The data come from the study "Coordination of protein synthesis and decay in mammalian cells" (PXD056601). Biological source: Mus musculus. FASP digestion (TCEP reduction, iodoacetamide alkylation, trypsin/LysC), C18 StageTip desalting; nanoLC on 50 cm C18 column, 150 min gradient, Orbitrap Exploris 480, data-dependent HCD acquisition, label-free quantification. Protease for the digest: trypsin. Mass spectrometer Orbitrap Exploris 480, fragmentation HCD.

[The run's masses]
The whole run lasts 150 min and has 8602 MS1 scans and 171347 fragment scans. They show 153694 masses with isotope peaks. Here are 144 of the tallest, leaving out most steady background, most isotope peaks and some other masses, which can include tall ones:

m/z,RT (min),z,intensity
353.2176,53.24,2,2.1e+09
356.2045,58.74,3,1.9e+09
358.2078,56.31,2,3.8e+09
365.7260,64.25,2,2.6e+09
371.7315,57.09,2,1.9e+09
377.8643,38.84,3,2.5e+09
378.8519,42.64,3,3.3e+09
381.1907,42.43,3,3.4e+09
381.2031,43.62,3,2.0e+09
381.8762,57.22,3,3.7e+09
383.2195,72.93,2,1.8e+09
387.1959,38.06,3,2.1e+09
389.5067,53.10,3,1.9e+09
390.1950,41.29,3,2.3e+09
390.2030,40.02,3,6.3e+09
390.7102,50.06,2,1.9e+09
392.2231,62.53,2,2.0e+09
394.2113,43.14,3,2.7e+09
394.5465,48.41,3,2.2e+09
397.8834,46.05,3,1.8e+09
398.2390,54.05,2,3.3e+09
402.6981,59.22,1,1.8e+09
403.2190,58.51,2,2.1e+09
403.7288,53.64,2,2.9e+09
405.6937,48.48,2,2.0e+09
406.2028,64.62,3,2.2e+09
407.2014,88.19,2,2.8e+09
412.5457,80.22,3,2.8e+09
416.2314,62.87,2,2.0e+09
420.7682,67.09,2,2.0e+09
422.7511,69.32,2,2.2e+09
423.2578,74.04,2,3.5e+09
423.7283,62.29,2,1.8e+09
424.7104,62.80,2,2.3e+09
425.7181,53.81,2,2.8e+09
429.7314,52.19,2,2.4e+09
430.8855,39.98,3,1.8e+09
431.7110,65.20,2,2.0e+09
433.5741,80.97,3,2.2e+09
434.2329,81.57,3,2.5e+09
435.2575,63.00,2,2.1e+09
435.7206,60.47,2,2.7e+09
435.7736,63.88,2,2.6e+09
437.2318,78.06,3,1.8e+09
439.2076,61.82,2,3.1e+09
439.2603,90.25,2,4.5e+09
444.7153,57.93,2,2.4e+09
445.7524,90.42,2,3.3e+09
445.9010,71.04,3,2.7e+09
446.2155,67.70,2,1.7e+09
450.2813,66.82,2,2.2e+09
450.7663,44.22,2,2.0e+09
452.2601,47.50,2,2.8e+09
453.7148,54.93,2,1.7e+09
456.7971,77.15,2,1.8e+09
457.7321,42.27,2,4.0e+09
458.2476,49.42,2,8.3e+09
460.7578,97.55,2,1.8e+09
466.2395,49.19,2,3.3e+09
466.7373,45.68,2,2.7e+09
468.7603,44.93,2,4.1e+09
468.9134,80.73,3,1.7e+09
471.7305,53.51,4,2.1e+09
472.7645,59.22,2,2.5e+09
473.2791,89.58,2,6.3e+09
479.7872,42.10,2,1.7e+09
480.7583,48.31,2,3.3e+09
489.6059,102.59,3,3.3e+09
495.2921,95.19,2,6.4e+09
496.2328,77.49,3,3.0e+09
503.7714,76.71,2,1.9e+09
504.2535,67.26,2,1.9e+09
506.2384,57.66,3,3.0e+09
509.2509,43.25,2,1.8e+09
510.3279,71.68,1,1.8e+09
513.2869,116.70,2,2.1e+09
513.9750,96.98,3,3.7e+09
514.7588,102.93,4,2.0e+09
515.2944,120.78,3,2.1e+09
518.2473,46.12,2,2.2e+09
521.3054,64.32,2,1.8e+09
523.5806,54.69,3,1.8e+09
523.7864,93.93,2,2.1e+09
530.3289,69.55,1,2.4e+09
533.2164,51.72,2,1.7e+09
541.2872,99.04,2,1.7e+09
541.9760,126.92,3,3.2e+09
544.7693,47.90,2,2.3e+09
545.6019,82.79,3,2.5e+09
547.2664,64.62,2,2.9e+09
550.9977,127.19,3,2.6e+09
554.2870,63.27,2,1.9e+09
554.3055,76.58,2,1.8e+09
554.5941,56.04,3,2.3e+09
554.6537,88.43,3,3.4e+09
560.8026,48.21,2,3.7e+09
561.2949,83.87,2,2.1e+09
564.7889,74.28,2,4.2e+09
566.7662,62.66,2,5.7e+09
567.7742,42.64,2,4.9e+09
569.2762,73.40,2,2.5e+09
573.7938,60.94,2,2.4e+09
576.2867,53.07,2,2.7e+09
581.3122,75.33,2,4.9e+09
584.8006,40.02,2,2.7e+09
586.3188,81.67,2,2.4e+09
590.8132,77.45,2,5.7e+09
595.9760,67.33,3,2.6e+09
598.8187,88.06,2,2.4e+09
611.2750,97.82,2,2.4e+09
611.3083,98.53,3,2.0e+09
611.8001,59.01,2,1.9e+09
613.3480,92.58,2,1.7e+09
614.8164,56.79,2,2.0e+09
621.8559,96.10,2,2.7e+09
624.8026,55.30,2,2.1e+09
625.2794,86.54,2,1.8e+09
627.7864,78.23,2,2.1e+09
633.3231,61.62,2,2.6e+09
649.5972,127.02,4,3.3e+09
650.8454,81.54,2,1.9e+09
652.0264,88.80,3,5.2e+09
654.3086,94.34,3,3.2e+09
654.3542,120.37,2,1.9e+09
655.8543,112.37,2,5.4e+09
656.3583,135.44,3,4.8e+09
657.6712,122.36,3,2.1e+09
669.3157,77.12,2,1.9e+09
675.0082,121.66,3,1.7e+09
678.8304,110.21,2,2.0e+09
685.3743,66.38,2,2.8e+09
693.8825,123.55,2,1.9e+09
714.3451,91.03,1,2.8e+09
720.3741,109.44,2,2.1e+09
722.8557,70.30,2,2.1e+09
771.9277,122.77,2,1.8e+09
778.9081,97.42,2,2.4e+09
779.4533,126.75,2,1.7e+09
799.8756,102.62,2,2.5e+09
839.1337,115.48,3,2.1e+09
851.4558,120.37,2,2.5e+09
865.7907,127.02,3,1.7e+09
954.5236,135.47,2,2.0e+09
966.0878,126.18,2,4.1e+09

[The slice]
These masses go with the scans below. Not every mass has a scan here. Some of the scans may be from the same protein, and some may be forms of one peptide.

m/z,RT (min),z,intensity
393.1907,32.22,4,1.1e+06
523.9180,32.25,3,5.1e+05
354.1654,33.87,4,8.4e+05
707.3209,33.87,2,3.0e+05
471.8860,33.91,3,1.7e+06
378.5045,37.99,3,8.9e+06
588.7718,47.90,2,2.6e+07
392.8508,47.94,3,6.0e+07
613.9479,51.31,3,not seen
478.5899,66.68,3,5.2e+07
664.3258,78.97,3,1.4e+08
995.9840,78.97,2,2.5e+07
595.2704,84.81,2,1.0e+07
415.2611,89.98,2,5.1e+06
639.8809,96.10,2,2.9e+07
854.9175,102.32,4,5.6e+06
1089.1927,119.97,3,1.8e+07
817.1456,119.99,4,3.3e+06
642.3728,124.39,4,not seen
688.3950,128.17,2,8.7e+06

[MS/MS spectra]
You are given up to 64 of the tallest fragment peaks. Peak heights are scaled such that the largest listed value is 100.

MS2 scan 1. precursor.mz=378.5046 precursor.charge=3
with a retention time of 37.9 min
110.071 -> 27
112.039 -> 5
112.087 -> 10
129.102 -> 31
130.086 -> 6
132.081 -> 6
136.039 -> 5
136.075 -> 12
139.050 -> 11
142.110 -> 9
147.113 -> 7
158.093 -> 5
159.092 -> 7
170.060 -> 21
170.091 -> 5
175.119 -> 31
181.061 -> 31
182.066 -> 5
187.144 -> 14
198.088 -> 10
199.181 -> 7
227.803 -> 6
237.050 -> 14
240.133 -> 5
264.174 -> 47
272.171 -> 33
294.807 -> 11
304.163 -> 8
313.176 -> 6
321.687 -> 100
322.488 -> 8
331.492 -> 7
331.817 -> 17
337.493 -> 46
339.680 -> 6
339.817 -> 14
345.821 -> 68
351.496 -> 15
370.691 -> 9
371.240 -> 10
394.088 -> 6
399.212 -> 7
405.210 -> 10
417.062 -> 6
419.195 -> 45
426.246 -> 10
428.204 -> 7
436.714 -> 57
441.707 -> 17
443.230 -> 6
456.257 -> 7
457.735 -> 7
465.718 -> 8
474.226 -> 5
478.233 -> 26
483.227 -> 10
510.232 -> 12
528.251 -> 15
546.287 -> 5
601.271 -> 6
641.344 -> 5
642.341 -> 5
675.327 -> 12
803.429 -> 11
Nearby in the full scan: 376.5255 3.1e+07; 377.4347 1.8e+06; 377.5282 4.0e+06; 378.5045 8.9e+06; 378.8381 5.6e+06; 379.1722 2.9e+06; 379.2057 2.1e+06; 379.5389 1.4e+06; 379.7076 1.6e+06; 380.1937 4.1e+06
Fragment annotation: 175.119 y1 +R, 272.171 y2 +P, 371.240 y3 +V, 264.174 y4^2 +R, 321.687 y5^2 +D, 436.714 y7^2 +DD, 510.232 y8^2 +M(ox), 158.093 y1-NH3, 313.176 y5-NH3^2, 370.691 y6-NH3^2, 428.204 y7-NH3^2, 478.233 y8-CH4SO^2, 198.088 b2-CH4SO, 112.087 immonium R-NH3
Sequence: NM(ox)DDDRVPR
Match probability: 99%
Could also be: n/a
Source protein: Eukaryotic translation initiation factor 3 subunit A (Eif3a, P23116)

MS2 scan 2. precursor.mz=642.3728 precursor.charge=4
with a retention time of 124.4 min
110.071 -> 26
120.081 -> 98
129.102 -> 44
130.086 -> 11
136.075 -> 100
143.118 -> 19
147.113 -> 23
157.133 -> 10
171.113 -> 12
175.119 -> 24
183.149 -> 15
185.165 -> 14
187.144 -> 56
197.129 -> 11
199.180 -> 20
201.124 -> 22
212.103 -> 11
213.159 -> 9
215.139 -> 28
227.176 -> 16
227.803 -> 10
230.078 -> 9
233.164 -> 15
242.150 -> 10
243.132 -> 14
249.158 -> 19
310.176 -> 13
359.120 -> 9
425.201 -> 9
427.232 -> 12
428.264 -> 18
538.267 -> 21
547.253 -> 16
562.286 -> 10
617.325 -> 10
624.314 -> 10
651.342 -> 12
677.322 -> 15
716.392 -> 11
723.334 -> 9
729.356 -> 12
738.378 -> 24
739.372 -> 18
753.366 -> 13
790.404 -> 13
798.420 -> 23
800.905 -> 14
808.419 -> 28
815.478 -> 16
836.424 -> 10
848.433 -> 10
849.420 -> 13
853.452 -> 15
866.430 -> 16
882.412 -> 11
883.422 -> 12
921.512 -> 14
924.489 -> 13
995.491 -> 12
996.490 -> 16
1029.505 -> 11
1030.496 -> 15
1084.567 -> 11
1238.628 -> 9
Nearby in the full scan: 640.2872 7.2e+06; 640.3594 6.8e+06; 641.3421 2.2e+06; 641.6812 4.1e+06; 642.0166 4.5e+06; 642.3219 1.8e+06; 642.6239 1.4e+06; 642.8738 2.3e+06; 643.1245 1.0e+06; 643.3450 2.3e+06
Fragment annotation: no ion series assigned
Sequence: no peptide assigned

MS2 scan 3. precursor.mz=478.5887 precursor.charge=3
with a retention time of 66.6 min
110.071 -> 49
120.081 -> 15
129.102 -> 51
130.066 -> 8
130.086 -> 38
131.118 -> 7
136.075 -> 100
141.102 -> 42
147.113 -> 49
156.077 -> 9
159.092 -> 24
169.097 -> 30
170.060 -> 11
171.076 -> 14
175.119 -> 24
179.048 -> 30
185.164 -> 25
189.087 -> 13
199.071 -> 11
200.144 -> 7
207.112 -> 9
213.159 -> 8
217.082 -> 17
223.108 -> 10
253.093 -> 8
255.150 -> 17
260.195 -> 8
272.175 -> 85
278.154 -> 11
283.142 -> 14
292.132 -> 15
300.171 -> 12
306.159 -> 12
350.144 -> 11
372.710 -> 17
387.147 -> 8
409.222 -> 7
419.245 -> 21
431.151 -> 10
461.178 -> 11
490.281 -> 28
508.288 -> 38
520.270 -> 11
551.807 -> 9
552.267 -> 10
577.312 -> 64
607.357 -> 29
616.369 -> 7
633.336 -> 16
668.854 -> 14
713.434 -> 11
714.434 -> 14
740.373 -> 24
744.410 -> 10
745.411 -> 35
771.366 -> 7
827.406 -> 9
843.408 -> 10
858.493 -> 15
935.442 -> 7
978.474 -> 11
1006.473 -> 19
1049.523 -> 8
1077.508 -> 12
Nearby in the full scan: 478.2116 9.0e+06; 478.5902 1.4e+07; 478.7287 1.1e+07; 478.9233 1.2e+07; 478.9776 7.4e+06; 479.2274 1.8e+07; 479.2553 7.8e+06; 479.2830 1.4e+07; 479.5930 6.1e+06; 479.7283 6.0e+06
Fragment annotation: 147.113 y1 +K, 260.195 y2 +L, 551.807 y9^2, 633.336 y10^2 +Y, 668.854 y11^2 +A, 169.097 b2 +PA, 552.267 b9^2, 129.102 y1-H2O, 130.086 y1-NH3, 843.408 b7-NH3, 141.102 a2, 120.081 immonium F, 136.075 immonium Y
Sequence: PAYFQRPENALK
Match probability: 99%
Could also be: n/a
Source protein: Eukaryotic translation initiation factor 3 subunit A (Eif3a, P23116)
Probable co-eluting peptide: ESYSALMR [z=2] - 175.119 y1, 217.082 b2, 306.159 y2, 419.245 y3, 490.281 y4, 577.312 y5, 740.373 y6, 827.406 y7

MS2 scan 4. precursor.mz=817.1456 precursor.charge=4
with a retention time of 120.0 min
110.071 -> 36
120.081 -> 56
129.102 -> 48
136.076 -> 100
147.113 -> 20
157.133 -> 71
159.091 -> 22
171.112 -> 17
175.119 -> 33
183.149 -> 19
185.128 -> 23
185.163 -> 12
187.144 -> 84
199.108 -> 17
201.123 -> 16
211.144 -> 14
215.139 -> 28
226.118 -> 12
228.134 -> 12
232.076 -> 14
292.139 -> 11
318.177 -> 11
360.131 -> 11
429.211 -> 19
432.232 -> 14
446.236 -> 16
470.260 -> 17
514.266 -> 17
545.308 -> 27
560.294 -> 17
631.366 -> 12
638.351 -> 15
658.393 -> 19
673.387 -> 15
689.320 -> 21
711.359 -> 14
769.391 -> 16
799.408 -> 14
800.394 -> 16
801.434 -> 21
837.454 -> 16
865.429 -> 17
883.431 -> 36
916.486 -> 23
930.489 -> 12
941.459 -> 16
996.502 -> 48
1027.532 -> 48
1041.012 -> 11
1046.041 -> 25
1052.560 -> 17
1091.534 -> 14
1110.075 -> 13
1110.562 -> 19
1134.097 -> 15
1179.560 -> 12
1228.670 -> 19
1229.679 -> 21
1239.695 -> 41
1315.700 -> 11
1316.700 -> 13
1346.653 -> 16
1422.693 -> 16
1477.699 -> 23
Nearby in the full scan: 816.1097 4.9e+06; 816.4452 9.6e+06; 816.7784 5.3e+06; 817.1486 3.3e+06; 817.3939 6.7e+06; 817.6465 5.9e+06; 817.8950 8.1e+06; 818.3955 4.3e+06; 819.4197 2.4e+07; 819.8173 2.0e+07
Fragment annotation: 175.119 y1 +R, 432.232 y3 +AW, 560.294 y4 +Q, 801.434 y6 +QL, 1027.532 y8 +PE, 514.266 y8^2, 1346.653 y11 +SMT, 1477.699 y12 +M, 941.459 y16^2, 199.108 b2 +TP, 470.260 b5 +IGT, 638.351 b7 +PA, 769.391 b8 +M, 883.431 b9 +N, 1110.562 y9-H2O, 865.429 b9-H2O, 171.112 a2, 292.139 int. PGH, 110.071 immonium H, 159.091 immonium W
Sequence: TPIGTPAMNMATPTPGHIMSMTPEQLQAWR
Match probability: 99%
Could also be: n/a
Source protein: Splicing factor 3B subunit 1 (Sf3b1, Q99NB9)

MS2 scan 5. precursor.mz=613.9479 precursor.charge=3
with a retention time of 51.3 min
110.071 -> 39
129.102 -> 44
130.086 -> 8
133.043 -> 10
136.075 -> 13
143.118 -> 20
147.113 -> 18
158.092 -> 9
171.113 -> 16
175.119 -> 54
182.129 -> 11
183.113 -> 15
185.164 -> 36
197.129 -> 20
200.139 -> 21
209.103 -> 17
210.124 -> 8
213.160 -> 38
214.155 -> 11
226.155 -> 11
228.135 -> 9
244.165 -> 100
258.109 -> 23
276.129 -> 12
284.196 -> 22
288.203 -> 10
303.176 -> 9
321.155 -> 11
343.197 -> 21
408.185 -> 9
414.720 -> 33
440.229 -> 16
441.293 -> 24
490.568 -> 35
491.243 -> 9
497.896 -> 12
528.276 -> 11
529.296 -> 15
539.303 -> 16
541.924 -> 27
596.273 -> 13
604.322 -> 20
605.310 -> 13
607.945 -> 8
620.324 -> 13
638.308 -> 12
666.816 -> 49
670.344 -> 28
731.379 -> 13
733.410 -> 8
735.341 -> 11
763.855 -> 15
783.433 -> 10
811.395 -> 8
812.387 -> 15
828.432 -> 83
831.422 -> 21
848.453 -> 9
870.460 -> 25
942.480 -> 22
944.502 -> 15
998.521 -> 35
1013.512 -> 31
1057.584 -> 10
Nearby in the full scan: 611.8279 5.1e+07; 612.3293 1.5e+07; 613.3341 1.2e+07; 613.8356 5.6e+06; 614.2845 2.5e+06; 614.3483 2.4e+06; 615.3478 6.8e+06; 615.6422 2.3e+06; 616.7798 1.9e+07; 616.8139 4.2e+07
Fragment annotation: 175.119 y1 +R, 638.308 y11^2, 666.816 y12^2 +G, 735.341 y13^2 +H, 763.855 y14^2 +G, 812.387 y15^2 +P, 541.924 y15^3, 158.092 y1-NH3, 607.945 prec-H2O^3, 110.071 immonium H
Sequence: DTPGHGSGWAETPRTDR
Match probability: 90%
Could also be: n/a
Source protein: Splicing factor 3B subunit 1 (Sf3b1, Q99NB9)
Probable co-eluting peptide: AVLIDKDQTPK [z=2] - 147.113 y1, 171.113 b2, 244.165 y2, 284.196 b3, 831.422 y7, 944.502 y8, 1057.584 y9

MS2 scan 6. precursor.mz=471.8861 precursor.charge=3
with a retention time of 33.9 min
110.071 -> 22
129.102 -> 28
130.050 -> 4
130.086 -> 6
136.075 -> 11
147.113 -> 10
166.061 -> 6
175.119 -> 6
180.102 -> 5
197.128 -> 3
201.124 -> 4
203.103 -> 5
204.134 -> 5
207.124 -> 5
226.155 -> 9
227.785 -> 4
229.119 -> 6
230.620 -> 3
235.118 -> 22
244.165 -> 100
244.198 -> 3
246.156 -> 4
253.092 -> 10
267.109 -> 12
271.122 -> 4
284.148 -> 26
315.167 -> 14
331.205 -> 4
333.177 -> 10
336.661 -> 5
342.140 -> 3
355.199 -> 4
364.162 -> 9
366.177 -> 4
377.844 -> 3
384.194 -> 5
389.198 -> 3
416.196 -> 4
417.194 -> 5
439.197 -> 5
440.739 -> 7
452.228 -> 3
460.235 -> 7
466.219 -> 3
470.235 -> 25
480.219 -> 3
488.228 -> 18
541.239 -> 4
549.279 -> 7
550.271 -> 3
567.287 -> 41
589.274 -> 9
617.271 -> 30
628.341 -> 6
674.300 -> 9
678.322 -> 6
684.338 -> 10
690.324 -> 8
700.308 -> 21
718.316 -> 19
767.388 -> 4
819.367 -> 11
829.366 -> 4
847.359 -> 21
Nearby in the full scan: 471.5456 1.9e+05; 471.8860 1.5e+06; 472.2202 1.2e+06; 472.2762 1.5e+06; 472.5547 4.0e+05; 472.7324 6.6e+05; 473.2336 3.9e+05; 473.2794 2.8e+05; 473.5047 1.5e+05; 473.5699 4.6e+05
Fragment annotation: 147.113 y1 +K, 204.134 y2 +G, 333.177 y3 +E, 470.235 y4 +H, 567.287 y5 +P, 284.148 y5^2, 417.194 b3 +MRE, 488.228 b4 +A, 617.271 b5 +E, 718.316 b6 +T, 847.359 b7 +E, 541.239 b9^2 +PH, 129.102 y1-H2O, 130.086 y1-NH3, 315.167 y3-H2O, 452.228 y4-H2O, 549.279 y5-H2O, 678.322 y6-H2O, 271.122 b2-NH3, 700.308 b6-H2O, 389.198 a3, 460.235 a4, 589.274 a5, 690.324 a6, 819.367 a7, 207.124 int. PH-CO, 235.118 int. PH, 267.109 int. HE, 364.162 int. EPH, 110.071 immonium H
Sequence: MREAETEPHEGK
Match probability: 99%
Could also be: n/a
Source protein: Protein BUD31 homolog (Bud31, Q6PGH1)

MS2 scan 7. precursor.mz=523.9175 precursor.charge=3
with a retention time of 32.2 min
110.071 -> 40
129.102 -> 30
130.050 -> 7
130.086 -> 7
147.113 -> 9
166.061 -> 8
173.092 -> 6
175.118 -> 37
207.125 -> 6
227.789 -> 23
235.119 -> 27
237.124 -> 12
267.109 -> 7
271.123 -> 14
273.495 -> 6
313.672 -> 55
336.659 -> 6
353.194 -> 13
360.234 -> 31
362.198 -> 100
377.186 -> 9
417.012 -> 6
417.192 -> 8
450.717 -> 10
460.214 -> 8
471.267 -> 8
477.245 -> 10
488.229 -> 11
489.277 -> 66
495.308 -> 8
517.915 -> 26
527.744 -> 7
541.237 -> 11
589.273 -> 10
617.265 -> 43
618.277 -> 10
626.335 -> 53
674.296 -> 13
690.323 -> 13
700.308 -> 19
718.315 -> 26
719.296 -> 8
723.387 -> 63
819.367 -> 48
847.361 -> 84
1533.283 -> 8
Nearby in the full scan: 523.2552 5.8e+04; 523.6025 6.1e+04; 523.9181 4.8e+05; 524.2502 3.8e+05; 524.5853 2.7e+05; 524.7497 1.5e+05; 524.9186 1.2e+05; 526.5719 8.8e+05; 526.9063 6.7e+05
Relative to scan 6, this peptide measures about 156.09 Da heavier. The peaks in common include that scan's b3, b4, b5, b6, b7 and b9^2. Moved by the same mass, divided by the ion's charge: scan 6's y2 to 360.234 (y3 here), y3 to 489.277 (y4 here), y4 to 626.335 (y5 here), y5 to 723.387 (y6 here), y5^2 to 362.198 (y6^2 here).
Fragment annotation: 175.118 y1 +R, 360.234 y3 +GK, 489.277 y4 +E, 626.335 y5 +H, 313.672 y5^2, 723.387 y6 +P, 362.198 y6^2, 477.245 y8^2 +TE, 417.192 b3 +MRE, 488.229 b4 +A, 617.265 b5 +E, 718.315 b6 +T, 847.361 b7 +E, 541.237 b9^2 +PH, 471.267 y4-H2O, 353.194 y6-H2O^2, 271.123 b2-NH3, 700.308 b6-H2O, 589.273 a5, 690.323 a6, 819.367 a7, 517.915 prec-H2O^3, 207.125 int. PH-CO, 235.119 int. PH, 267.109 int. HE, 110.071 immonium H
Sequence: MREAETEPHEGKR
Match probability: 99%
Could also be: n/a
Source protein: Protein BUD31 homolog (Bud31, Q6PGH1)

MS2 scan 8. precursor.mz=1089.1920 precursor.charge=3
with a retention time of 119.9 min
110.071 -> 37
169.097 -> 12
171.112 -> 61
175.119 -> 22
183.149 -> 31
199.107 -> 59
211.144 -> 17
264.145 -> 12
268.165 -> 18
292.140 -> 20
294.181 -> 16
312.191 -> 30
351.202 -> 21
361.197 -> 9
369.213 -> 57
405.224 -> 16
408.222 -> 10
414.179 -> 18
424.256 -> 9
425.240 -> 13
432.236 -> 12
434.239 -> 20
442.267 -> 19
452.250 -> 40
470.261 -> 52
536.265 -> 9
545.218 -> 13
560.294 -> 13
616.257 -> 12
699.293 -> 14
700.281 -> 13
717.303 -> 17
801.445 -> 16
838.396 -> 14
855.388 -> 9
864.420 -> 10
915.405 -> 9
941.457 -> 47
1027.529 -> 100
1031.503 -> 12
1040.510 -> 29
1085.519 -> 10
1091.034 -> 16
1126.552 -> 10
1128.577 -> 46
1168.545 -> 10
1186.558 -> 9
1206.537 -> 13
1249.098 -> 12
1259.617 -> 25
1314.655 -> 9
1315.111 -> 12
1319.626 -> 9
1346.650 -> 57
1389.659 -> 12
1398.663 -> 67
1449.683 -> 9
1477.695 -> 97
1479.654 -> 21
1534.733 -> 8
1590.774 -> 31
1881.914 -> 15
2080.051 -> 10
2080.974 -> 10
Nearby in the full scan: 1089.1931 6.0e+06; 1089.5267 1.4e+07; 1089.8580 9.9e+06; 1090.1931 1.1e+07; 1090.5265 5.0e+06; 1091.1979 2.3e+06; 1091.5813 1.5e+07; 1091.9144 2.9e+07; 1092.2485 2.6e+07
Same neutral mass as scan 4, in a different charge state and at about the same time. Recurring here: that scan's b5, y1, y3, y4, y8, y11, y12 and y16^2.
Fragment annotation: 175.119 y1 +R, 361.197 y2 +W, 432.236 y3 +A, 560.294 y4 +Q, 1027.529 y8, 1128.577 y9 +T, 1259.617 y10 +M, 1346.650 y11 +S, 1477.695 y12 +M, 1590.774 y13 +I, 864.420 y14^2 +H, 1881.914 y16 +PG, 941.457 y16^2, 1040.510 y18^2 +PT, 1091.034 y19^2 +T, 1126.552 y20^2 +A, 1249.098 y22^2 +NM, 1398.663 y25^2 +PAM, 199.107 b2 +TP, 312.191 b3 +I, 369.213 b4 +G, 470.261 b5 +T, 1085.519 b11, 1186.558 b12 +T, 838.396 b17^2, 1168.545 b23^2, 1031.503 y18-H2O^2, 1389.659 y25-H2O^2, 294.181 b3-H2O, 351.202 b4-H2O, 452.250 b5-H2O, 171.112 a2, 442.267 a5, 169.097 int. PA, 183.149 int. PI-CO, 211.144 int. PI, 268.165 int. PIG, 292.140 int. PGH, 405.224 int. PGHI, 414.179 int. PAMN, 536.265 int. PGHIM, 545.218 int. PAMNM, 616.257 int. PAMNMA, 110.071 immonium H
Sequence: TPIGTPAMNMATPTPGHIMSMTPEQLQAWR
Match probability: 99%
Could also be: n/a
Source protein: Splicing factor 3B subunit 1 (Sf3b1, Q99NB9)

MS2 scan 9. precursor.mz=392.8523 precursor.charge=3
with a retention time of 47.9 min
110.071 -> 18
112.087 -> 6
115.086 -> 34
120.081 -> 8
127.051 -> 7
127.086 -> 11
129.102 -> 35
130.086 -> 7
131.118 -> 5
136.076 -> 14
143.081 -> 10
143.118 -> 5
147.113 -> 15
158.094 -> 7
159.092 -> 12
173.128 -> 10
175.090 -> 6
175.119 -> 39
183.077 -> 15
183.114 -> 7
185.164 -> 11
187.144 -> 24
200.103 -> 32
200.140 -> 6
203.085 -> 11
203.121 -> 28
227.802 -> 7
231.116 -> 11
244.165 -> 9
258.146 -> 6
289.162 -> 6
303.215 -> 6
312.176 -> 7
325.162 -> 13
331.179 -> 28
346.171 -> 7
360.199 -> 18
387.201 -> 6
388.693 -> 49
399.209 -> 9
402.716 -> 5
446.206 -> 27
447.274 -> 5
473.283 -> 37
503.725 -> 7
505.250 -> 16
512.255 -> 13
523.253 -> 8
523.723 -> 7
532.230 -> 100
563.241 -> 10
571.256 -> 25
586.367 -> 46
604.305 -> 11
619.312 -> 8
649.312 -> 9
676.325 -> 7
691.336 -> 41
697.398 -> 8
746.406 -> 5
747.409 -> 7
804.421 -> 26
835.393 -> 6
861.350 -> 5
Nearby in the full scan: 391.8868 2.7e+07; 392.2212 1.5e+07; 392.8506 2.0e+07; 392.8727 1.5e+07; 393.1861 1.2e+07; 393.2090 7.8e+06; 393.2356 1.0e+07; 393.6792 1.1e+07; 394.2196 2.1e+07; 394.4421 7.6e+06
Fragment annotation: 175.119 y1 +R, 505.250 y4 +GSW, 331.179 y5^2 +R, 388.693 y6^2 +D, 446.206 y7^2 +D, 503.725 y8^2 +D, 532.230 y9^2 +G, 158.094 y1-NH3, 143.118 a2, 258.146 a3, 112.087 immonium R-NH3, 159.092 immonium W
Sequence: IGDDDRGSWR
Match probability: 99%
Could also be: n/a
Source protein: Eukaryotic translation initiation factor 3 subunit A (Eif3a, P23116)

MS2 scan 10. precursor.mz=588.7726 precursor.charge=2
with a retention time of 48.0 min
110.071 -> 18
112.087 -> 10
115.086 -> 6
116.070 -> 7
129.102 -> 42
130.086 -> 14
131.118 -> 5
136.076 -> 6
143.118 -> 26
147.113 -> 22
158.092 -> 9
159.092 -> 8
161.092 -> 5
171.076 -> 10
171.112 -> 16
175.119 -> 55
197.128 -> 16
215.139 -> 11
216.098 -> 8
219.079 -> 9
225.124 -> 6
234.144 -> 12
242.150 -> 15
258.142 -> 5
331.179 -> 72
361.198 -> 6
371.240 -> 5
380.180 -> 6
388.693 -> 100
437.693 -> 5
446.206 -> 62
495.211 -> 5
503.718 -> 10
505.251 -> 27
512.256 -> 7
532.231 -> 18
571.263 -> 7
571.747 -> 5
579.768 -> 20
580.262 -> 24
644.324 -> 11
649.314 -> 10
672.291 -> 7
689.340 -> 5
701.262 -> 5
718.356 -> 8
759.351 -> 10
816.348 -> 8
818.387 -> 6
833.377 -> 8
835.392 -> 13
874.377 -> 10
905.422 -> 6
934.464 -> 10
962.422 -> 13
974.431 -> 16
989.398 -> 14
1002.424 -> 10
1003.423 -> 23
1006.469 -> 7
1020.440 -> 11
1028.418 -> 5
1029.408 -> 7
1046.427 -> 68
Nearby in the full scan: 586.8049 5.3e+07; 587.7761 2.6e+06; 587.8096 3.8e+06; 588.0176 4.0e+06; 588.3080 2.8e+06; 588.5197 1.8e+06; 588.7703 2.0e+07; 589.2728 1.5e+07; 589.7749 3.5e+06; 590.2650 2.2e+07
The same neutral mass as scan 9, in a different charge state and at about the same time. Recurring here: scan 9's y1, y4, y5^2, y6^2, y7^2, y8^2 and y9^2.
Fragment annotation: 175.119 y1 +R, 361.198 y2 +W, 505.251 y4 +GS, 331.179 y5^2 +R, 388.693 y6^2 +D, 446.206 y7^2 +D, 503.718 y8^2 +D, 532.231 y9^2 +G, 171.112 b2 +IG, 672.291 b6, 816.348 b8 +GS, 1002.424 b9 +W, 158.092 y1-NH3, 644.324 y5-NH3, 759.351 y6-NH3, 380.180 y6-NH3^2, 874.377 y7-NH3, 437.693 y7-NH3^2, 989.398 y8-NH3, 495.211 y8-NH3^2, 1046.427 y9-NH3, 143.118 a2, 258.142 a3, 974.431 a9, 579.768 prec-H2O^2, 580.262 prec-NH3^2, 112.087 immonium R-NH3, 159.092 immonium W
Sequence: IGDDDRGSWR
Match probability: 99%
Could also be: n/a
Source protein: Eukaryotic translation initiation factor 3 subunit A (Eif3a, P23116)

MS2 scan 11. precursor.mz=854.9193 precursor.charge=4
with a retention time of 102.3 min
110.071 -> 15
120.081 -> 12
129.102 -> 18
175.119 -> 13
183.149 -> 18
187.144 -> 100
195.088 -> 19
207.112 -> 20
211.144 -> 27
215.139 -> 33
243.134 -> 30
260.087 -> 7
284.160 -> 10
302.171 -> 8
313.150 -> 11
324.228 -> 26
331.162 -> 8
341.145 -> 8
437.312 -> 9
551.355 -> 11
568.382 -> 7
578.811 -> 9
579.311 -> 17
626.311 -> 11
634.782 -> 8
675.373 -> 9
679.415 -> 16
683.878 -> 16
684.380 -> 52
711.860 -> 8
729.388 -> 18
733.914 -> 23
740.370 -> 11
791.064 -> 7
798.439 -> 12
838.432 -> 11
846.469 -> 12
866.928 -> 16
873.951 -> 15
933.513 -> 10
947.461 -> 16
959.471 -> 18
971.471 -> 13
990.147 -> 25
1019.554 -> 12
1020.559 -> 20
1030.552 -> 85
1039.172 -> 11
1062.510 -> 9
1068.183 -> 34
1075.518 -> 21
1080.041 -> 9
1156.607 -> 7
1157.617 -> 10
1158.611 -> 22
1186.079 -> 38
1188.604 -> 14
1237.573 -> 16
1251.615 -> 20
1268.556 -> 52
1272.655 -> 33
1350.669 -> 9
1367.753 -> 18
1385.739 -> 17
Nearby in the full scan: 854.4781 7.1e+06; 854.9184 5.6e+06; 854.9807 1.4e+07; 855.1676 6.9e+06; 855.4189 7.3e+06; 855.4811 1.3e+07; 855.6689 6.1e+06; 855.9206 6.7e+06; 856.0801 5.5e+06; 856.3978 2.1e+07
Fragment annotation: 175.119 y1 +R, 729.388 y6, 947.461 y8 +SM, 1075.518 y9 +Q, 1188.604 y10 +L, 711.860 y12^2 +PH, 740.370 y13^2 +G, 838.432 y15^2 +PV, 873.951 y16^2 +A, 990.147 y27^3, 1039.172 y28^3 +F, 1068.183 y29^3 +S, 215.139 b2 +TL, 302.171 b3 +S, 284.160 b3-H2O, 187.144 a2, 260.087 int. GSD, 110.071 immonium H, 120.081 immonium F
Sequence: TLSFGSDLNYATREDAPVGPHLQSMPSEQIR
Match probability: 90%
Could also be: n/a
Source protein: Eukaryotic translation initiation factor 3 subunit A (Eif3a, P23116)

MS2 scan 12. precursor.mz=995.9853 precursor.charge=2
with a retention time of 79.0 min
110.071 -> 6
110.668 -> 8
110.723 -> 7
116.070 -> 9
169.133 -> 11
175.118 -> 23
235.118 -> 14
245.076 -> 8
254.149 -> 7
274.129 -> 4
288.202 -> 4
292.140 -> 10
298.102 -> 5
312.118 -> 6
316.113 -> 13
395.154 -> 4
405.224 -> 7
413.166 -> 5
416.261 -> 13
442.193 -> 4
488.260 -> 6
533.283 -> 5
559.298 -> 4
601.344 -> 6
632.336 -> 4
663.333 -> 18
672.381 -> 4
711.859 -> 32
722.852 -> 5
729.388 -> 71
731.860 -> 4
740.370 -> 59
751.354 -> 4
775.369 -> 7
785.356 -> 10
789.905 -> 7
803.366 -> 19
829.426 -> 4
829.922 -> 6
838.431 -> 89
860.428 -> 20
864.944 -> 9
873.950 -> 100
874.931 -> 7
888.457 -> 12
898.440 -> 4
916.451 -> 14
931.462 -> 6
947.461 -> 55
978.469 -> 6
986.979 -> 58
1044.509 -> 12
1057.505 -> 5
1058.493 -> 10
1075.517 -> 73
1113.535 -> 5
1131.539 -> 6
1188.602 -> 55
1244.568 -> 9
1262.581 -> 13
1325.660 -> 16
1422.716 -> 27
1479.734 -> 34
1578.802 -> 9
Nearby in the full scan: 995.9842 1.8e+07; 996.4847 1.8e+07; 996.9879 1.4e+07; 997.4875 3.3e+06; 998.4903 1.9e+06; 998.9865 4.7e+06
Compared with scan 11, this peptide measures about 1425.69 Da lighter. The peaks in common include that scan's y6, y8, y9, y10, y12^2, y13^2, y15^2 and y16^2.
Fragment annotation: 175.118 y1 +R, 288.202 y2 +I, 416.261 y3 +Q, 632.336 y5 +SE, 729.388 y6 +P, 860.428 y7 +M, 947.461 y8 +S, 1075.517 y9 +Q, 1188.602 y10 +L, 1325.660 y11 +H, 663.333 y11^2, 1422.716 y12 +P, 711.859 y12^2, 1479.734 y13 +G, 740.370 y13^2, 1578.802 y14 +V, 789.905 y14^2, 838.431 y15^2 +P, 873.950 y16^2 +A, 931.462 y17^2 +D, 245.076 b2 +ED, 316.113 b3 +A, 413.166 b4 +P, 803.366 b8, 916.451 b9 +L, 1044.509 b10 +Q, 1131.539 b11 +S, 1262.581 b12 +M, 1057.505 y9-H2O, 1058.493 y9-NH3, 731.860 y13-NH3^2, 829.426 y15-H2O^2, 829.922 y15-NH3^2, 864.944 y16-H2O^2, 298.102 b3-H2O, 395.154 b4-H2O, 785.356 b8-H2O, 898.440 b9-H2O, 1113.535 b11-H2O, 1244.568 b12-H2O, 775.369 a8, 888.457 a9, 986.979 prec-H2O^2, 235.118 int. PH, 254.149 int. PVG, 292.140 int. GPH, 405.224 int. GPHL, 442.193 int. PSEQ, 488.260 int. PVGPH, 601.344 int. PVGPHL, 110.071 immonium H
Sequence: EDAPVGPHLQSMPSEQIR
Match probability: 99%
Could also be: n/a
Source protein: Eukaryotic translation initiation factor 3 subunit A (Eif3a, P23116)

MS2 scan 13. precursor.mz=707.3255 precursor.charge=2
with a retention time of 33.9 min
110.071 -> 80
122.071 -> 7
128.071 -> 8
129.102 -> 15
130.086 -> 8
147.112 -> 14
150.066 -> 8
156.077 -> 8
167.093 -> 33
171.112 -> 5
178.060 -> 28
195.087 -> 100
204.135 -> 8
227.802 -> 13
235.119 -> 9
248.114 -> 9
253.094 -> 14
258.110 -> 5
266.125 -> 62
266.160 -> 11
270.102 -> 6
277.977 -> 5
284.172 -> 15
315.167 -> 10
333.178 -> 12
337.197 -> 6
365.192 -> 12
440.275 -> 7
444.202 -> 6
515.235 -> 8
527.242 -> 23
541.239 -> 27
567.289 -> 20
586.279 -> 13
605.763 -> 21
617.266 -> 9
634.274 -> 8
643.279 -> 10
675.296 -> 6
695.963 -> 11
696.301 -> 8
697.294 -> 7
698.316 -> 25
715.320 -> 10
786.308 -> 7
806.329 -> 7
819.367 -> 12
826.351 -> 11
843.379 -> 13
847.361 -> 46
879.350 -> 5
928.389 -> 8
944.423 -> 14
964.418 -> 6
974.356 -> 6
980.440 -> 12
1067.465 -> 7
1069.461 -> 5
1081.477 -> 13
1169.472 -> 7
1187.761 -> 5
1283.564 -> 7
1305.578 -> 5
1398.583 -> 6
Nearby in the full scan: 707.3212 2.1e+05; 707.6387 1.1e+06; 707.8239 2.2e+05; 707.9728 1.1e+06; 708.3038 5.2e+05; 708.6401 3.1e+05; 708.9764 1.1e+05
The same neutral mass as scan 6, in a different charge state and at about the same time. The peaks in common include that scan's b5, b7, b9^2, y1, y2, y3 and y5.
Fragment annotation: 147.112 y1 +K, 204.135 y2 +G, 333.178 y3 +E, 567.289 y5 +PH, 617.266 b5, 847.361 b7 +TE, 944.423 b8 +P, 1081.477 b9 +H, 541.239 b9^2, 605.763 b10^2 +E, 634.274 b11^2 +G, 129.102 y1-H2O, 130.086 y1-NH3, 315.167 y3-H2O, 980.440 y9-NH3, 819.367 a7, 698.316 prec-H2O^2, 110.071 immonium H
Sequence: MREAETEPHEGK
Match probability: 99%
Could also be: n/a
Source protein: Protein BUD31 homolog (Bud31, Q6PGH1)

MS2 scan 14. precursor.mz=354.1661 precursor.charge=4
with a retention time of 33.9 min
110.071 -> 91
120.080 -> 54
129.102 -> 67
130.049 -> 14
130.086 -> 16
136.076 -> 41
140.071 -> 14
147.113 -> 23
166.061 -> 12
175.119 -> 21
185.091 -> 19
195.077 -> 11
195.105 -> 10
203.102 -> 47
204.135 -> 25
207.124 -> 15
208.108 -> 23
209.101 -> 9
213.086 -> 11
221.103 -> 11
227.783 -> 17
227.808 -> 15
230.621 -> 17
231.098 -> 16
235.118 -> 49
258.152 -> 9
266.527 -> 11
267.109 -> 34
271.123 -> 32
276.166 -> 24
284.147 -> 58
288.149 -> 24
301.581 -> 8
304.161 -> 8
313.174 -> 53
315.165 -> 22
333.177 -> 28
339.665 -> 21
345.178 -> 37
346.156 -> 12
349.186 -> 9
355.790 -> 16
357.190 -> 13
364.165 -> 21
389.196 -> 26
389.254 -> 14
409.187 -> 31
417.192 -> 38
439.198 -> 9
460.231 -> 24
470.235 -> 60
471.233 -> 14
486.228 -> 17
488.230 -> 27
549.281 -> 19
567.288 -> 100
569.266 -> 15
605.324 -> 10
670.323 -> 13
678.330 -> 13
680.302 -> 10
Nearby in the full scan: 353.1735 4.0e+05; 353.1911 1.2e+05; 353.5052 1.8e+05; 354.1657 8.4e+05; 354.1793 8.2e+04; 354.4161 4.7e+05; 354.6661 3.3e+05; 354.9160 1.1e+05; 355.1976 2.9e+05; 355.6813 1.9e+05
The same neutral mass as scan 13, at another charge and at about the same time. The peaks in common include that scan's y1, y2, y3 and y5.
Fragment annotation: 147.113 y1 +K, 204.135 y2 +G, 333.177 y3 +E, 470.235 y4 +H, 567.288 y5 +P, 284.147 y5^2, 288.149 b2 +MR, 417.192 b3 +E, 209.101 b3^2, 488.230 b4 +A, 129.102 y1-H2O, 130.086 y1-NH3, 315.165 y3-H2O, 549.281 y5-H2O, 339.665 y6-H2O^2, 271.123 b2-NH3, 389.196 a3, 460.231 a4, 203.102 int. ET-CO, 207.124 int. PH-CO, 213.086 int. ET-H2O, 231.098 int. ET, 235.118 int. PH, 267.109 int. HE, 357.190 int. REA, 486.228 int. REAE, 110.071 immonium H
Sequence: MREAETEPHEGK
Match probability: 99%
Could also be: n/a
Source protein: Protein BUD31 homolog (Bud31, Q6PGH1)

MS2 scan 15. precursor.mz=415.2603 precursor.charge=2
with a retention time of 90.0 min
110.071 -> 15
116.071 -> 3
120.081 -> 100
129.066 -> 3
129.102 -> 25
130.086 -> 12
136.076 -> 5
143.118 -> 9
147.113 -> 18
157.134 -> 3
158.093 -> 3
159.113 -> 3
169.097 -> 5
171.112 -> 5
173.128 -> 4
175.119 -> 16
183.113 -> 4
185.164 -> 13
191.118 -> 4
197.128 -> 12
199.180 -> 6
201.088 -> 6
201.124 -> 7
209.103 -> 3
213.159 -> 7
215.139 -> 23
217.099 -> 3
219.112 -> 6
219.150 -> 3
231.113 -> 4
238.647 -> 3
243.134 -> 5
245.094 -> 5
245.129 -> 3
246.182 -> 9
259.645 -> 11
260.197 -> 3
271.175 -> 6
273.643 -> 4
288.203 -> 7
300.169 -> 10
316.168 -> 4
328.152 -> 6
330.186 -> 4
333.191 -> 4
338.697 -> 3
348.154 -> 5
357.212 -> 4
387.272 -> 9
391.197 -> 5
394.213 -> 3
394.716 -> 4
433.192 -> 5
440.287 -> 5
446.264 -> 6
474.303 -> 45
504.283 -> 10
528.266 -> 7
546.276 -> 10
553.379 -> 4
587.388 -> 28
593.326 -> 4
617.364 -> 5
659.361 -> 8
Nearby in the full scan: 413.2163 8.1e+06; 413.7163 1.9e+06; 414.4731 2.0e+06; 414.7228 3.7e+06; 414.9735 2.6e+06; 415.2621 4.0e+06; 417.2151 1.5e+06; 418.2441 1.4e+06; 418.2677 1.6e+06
Fragment annotation: 175.119 y1 +R, 288.203 y2 +L, 387.272 y3 +V, 474.303 y4 +S, 587.388 y5 +L, 243.134 b2 +EL, 158.093 y1-NH3, 271.175 y2-NH3, 215.139 a2
Sequence: ELLSVLR
Match probability: 85%
Could also be: ELLSVIR (15%)
The sequence fits with Ile and with Leu.
Source protein: Polyamine-modulated factor 1 (Pmf1, Q9CPV5) (or a close relative)

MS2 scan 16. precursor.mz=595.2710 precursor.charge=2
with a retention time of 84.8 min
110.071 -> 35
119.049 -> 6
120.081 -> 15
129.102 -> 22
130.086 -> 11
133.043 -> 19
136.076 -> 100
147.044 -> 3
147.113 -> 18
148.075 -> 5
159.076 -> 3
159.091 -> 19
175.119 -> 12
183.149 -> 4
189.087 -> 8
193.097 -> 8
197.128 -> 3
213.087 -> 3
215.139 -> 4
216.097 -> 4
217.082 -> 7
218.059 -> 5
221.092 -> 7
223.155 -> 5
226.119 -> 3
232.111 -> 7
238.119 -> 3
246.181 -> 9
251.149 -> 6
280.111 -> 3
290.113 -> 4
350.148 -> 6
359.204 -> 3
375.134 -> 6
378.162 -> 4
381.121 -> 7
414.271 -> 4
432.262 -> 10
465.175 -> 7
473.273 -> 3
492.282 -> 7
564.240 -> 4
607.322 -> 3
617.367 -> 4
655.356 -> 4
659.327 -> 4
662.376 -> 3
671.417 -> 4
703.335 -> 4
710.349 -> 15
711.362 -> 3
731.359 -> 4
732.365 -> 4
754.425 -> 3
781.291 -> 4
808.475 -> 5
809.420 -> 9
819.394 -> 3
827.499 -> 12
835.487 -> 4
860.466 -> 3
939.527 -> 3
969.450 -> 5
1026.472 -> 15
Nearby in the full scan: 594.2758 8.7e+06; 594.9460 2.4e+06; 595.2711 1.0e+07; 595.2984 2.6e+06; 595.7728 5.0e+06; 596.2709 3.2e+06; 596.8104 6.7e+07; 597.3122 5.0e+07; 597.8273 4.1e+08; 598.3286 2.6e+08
Fragment annotation: 147.113 y1 +K, 246.181 y2 +V, 432.262 y3 +W, 710.349 y5 +DY, 809.420 y6 +V, 969.450 y7 +C(cam), 1026.472 y8 +G, 221.092 b2 +YG, 381.121 b3 +C(cam), 129.102 y1-H2O, 130.086 y1-NH3, 193.097 a2, 218.059 int. GC(cam), 350.148 int. YW, 375.134 int. C(cam)VD, 465.175 int. DYW, 133.043 immonium C(cam), 136.076 immonium Y, 159.091 immonium W
Sequence: YGC(cam)VDYWVK
Match probability: 99%
Could also be: n/a
Source protein: Thioredoxin-interacting protein (Txnip, Q8BG60)

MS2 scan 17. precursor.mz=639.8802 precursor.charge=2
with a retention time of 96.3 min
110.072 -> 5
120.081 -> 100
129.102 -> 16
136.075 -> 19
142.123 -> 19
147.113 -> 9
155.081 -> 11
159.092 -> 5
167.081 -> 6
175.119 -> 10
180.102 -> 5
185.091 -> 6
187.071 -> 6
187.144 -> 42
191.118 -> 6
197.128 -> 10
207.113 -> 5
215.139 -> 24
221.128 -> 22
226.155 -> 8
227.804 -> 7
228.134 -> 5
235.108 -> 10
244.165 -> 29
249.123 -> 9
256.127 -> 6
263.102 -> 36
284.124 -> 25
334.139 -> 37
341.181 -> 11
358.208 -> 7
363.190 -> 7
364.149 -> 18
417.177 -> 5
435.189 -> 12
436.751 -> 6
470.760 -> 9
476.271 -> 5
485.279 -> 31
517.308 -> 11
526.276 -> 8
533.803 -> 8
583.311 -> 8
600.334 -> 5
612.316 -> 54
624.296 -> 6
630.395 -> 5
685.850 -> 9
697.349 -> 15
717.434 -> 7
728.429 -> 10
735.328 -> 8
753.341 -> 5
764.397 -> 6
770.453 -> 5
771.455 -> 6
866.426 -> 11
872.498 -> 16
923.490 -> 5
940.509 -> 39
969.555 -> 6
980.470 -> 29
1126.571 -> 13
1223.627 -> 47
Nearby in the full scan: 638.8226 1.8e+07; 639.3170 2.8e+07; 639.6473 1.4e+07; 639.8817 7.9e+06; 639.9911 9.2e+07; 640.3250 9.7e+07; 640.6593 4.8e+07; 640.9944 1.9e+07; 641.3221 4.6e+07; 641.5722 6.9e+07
Fragment annotation: 175.119 y1 +R, 872.498 y8, 436.751 y8^2, 969.555 y9 +P, 485.279 y9^2, 533.803 y10^2 +P, 136.075 immonium Y
Sequence: VLPPPAGYVPIR
Match probability: 90%
Could also be: n/a
Source protein: Splicing factor 3B subunit 1 (Sf3b1, Q99NB9)
Probable co-eluting peptide: ITFDAFPGEPDKELNPK [z=3] - 147.113 y1, 215.139 b2, 244.165 y2, 358.208 y3, 600.334 y5, 728.429 y6, 940.509 y8, 1126.571 y10, 1223.627 y11

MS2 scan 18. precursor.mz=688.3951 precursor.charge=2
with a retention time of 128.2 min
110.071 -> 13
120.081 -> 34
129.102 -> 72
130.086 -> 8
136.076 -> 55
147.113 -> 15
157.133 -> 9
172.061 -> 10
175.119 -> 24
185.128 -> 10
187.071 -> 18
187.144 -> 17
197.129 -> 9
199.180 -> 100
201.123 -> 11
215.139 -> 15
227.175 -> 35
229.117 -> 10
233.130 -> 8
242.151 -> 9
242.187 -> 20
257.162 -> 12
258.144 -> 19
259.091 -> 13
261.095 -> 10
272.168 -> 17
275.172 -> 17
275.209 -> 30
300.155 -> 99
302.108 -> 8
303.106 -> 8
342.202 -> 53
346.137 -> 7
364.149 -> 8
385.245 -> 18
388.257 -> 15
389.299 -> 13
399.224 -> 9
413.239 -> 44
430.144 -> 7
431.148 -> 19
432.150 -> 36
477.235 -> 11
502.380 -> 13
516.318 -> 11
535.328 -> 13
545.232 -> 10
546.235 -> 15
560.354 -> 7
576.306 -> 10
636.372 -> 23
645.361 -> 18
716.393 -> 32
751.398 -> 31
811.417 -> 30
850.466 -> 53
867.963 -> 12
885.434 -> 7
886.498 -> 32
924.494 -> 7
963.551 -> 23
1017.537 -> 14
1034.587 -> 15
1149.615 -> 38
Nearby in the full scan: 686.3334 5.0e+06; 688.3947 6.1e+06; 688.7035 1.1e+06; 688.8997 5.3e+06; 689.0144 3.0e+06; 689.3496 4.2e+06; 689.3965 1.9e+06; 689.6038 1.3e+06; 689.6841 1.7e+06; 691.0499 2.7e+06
Fragment annotation: 147.113 y1 +K, 275.172 y2 +Q, 388.257 y3 +L, 535.328 y4 +F, 636.372 y5 +T, 751.398 y6 +D, 850.466 y7 +V, 963.551 y8 +I, 1034.587 y9 +A, 1149.615 y10 +D, 227.175 b2 +LL, 342.202 b3 +D, 413.239 b4 +A, 129.102 y1-H2O, 130.086 y1-NH3, 257.162 y2-H2O, 258.144 y2-NH3, 199.180 a2, 385.245 a4, 300.155 int. LDA, 346.137 int. DTF-H2O, 364.149 int. DTF, 399.224 int. DAIV, 477.235 int. DTFL, 120.081 immonium F
Sequence: LLDAIVDTFLQK
Match probability: 99%
Could also be: n/a
Source protein: Polyamine-modulated factor 1 (Pmf1, Q9CPV5)
Probable co-eluting peptide: TKYSLEYYMGLAEELVR [z=3] - 175.119 y1, 645.361 y5, 716.393 y6, 885.434 b7, 886.498 y8, 1017.537 y9

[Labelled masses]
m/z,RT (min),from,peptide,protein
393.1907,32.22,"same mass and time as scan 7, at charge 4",MREAETEPHEGKR,Bud31
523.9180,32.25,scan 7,MREAETEPHEGKR,Bud31
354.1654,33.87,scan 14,MREAETEPHEGK,Bud31
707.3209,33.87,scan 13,MREAETEPHEGK,Bud31
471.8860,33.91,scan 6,MREAETEPHEGK,Bud31
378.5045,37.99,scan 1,NM(ox)DDDRVPR,Eif3a
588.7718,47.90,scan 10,IGDDDRGSWR,Eif3a
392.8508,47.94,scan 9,IGDDDRGSWR,Eif3a
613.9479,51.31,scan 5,DTPGHGSGWAETPRTDR,Sf3b1
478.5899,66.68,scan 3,PAYFQRPENALK,Eif3a
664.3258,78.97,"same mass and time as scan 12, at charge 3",EDAPVGPHLQSMPSEQIR,Eif3a
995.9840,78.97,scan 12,EDAPVGPHLQSMPSEQIR,Eif3a
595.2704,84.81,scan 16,YGC(cam)VDYWVK,Txnip
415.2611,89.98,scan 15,ELLSVLR,Pmf1 (or a close relative)
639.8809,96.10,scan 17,VLPPPAGYVPIR,Sf3b1
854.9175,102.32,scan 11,TLSFGSDLNYATREDAPVGPHLQSMPSEQIR,Eif3a
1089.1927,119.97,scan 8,TPIGTPAMNMATPTPGHIMSMTPEQLQAWR,Sf3b1
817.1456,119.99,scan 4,TPIGTPAMNMATPTPGHIMSMTPEQLQAWR,Sf3b1
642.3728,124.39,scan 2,unknown,-
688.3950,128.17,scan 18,LLDAIVDTFLQK,Pmf1

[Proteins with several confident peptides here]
- Scans 1, 3, 9, 10, 11 and 12: 5 peptides of Eukaryotic translation initiation factor 3 subunit A (Eif3a, P23116). These scans cover residues 2-13, 490-520, 1001-1010 and 1112-1120 of its 1344 residues.
- Scans 4, 5, 8 and 17: 3 peptides of Splicing factor 3B subunit 1 (Sf3b1, Q99NB9). These scans cover residues 302-318, 358-387 and 414-425 of its 1304 residues.
- Scans 6, 7, 13 and 14: 2 peptides of Protein BUD31 homolog (Bud31, Q6PGH1). These scans cover residues 29-41 of its 144 residues.
- Scans 15 and 18: 2 peptides of Polyamine-modulated factor 1 (Pmf1, Q9CPV5). These scans cover residues 34-45 and 193-199 of its 202 residues. 1 of the peptides could also come from a close relative.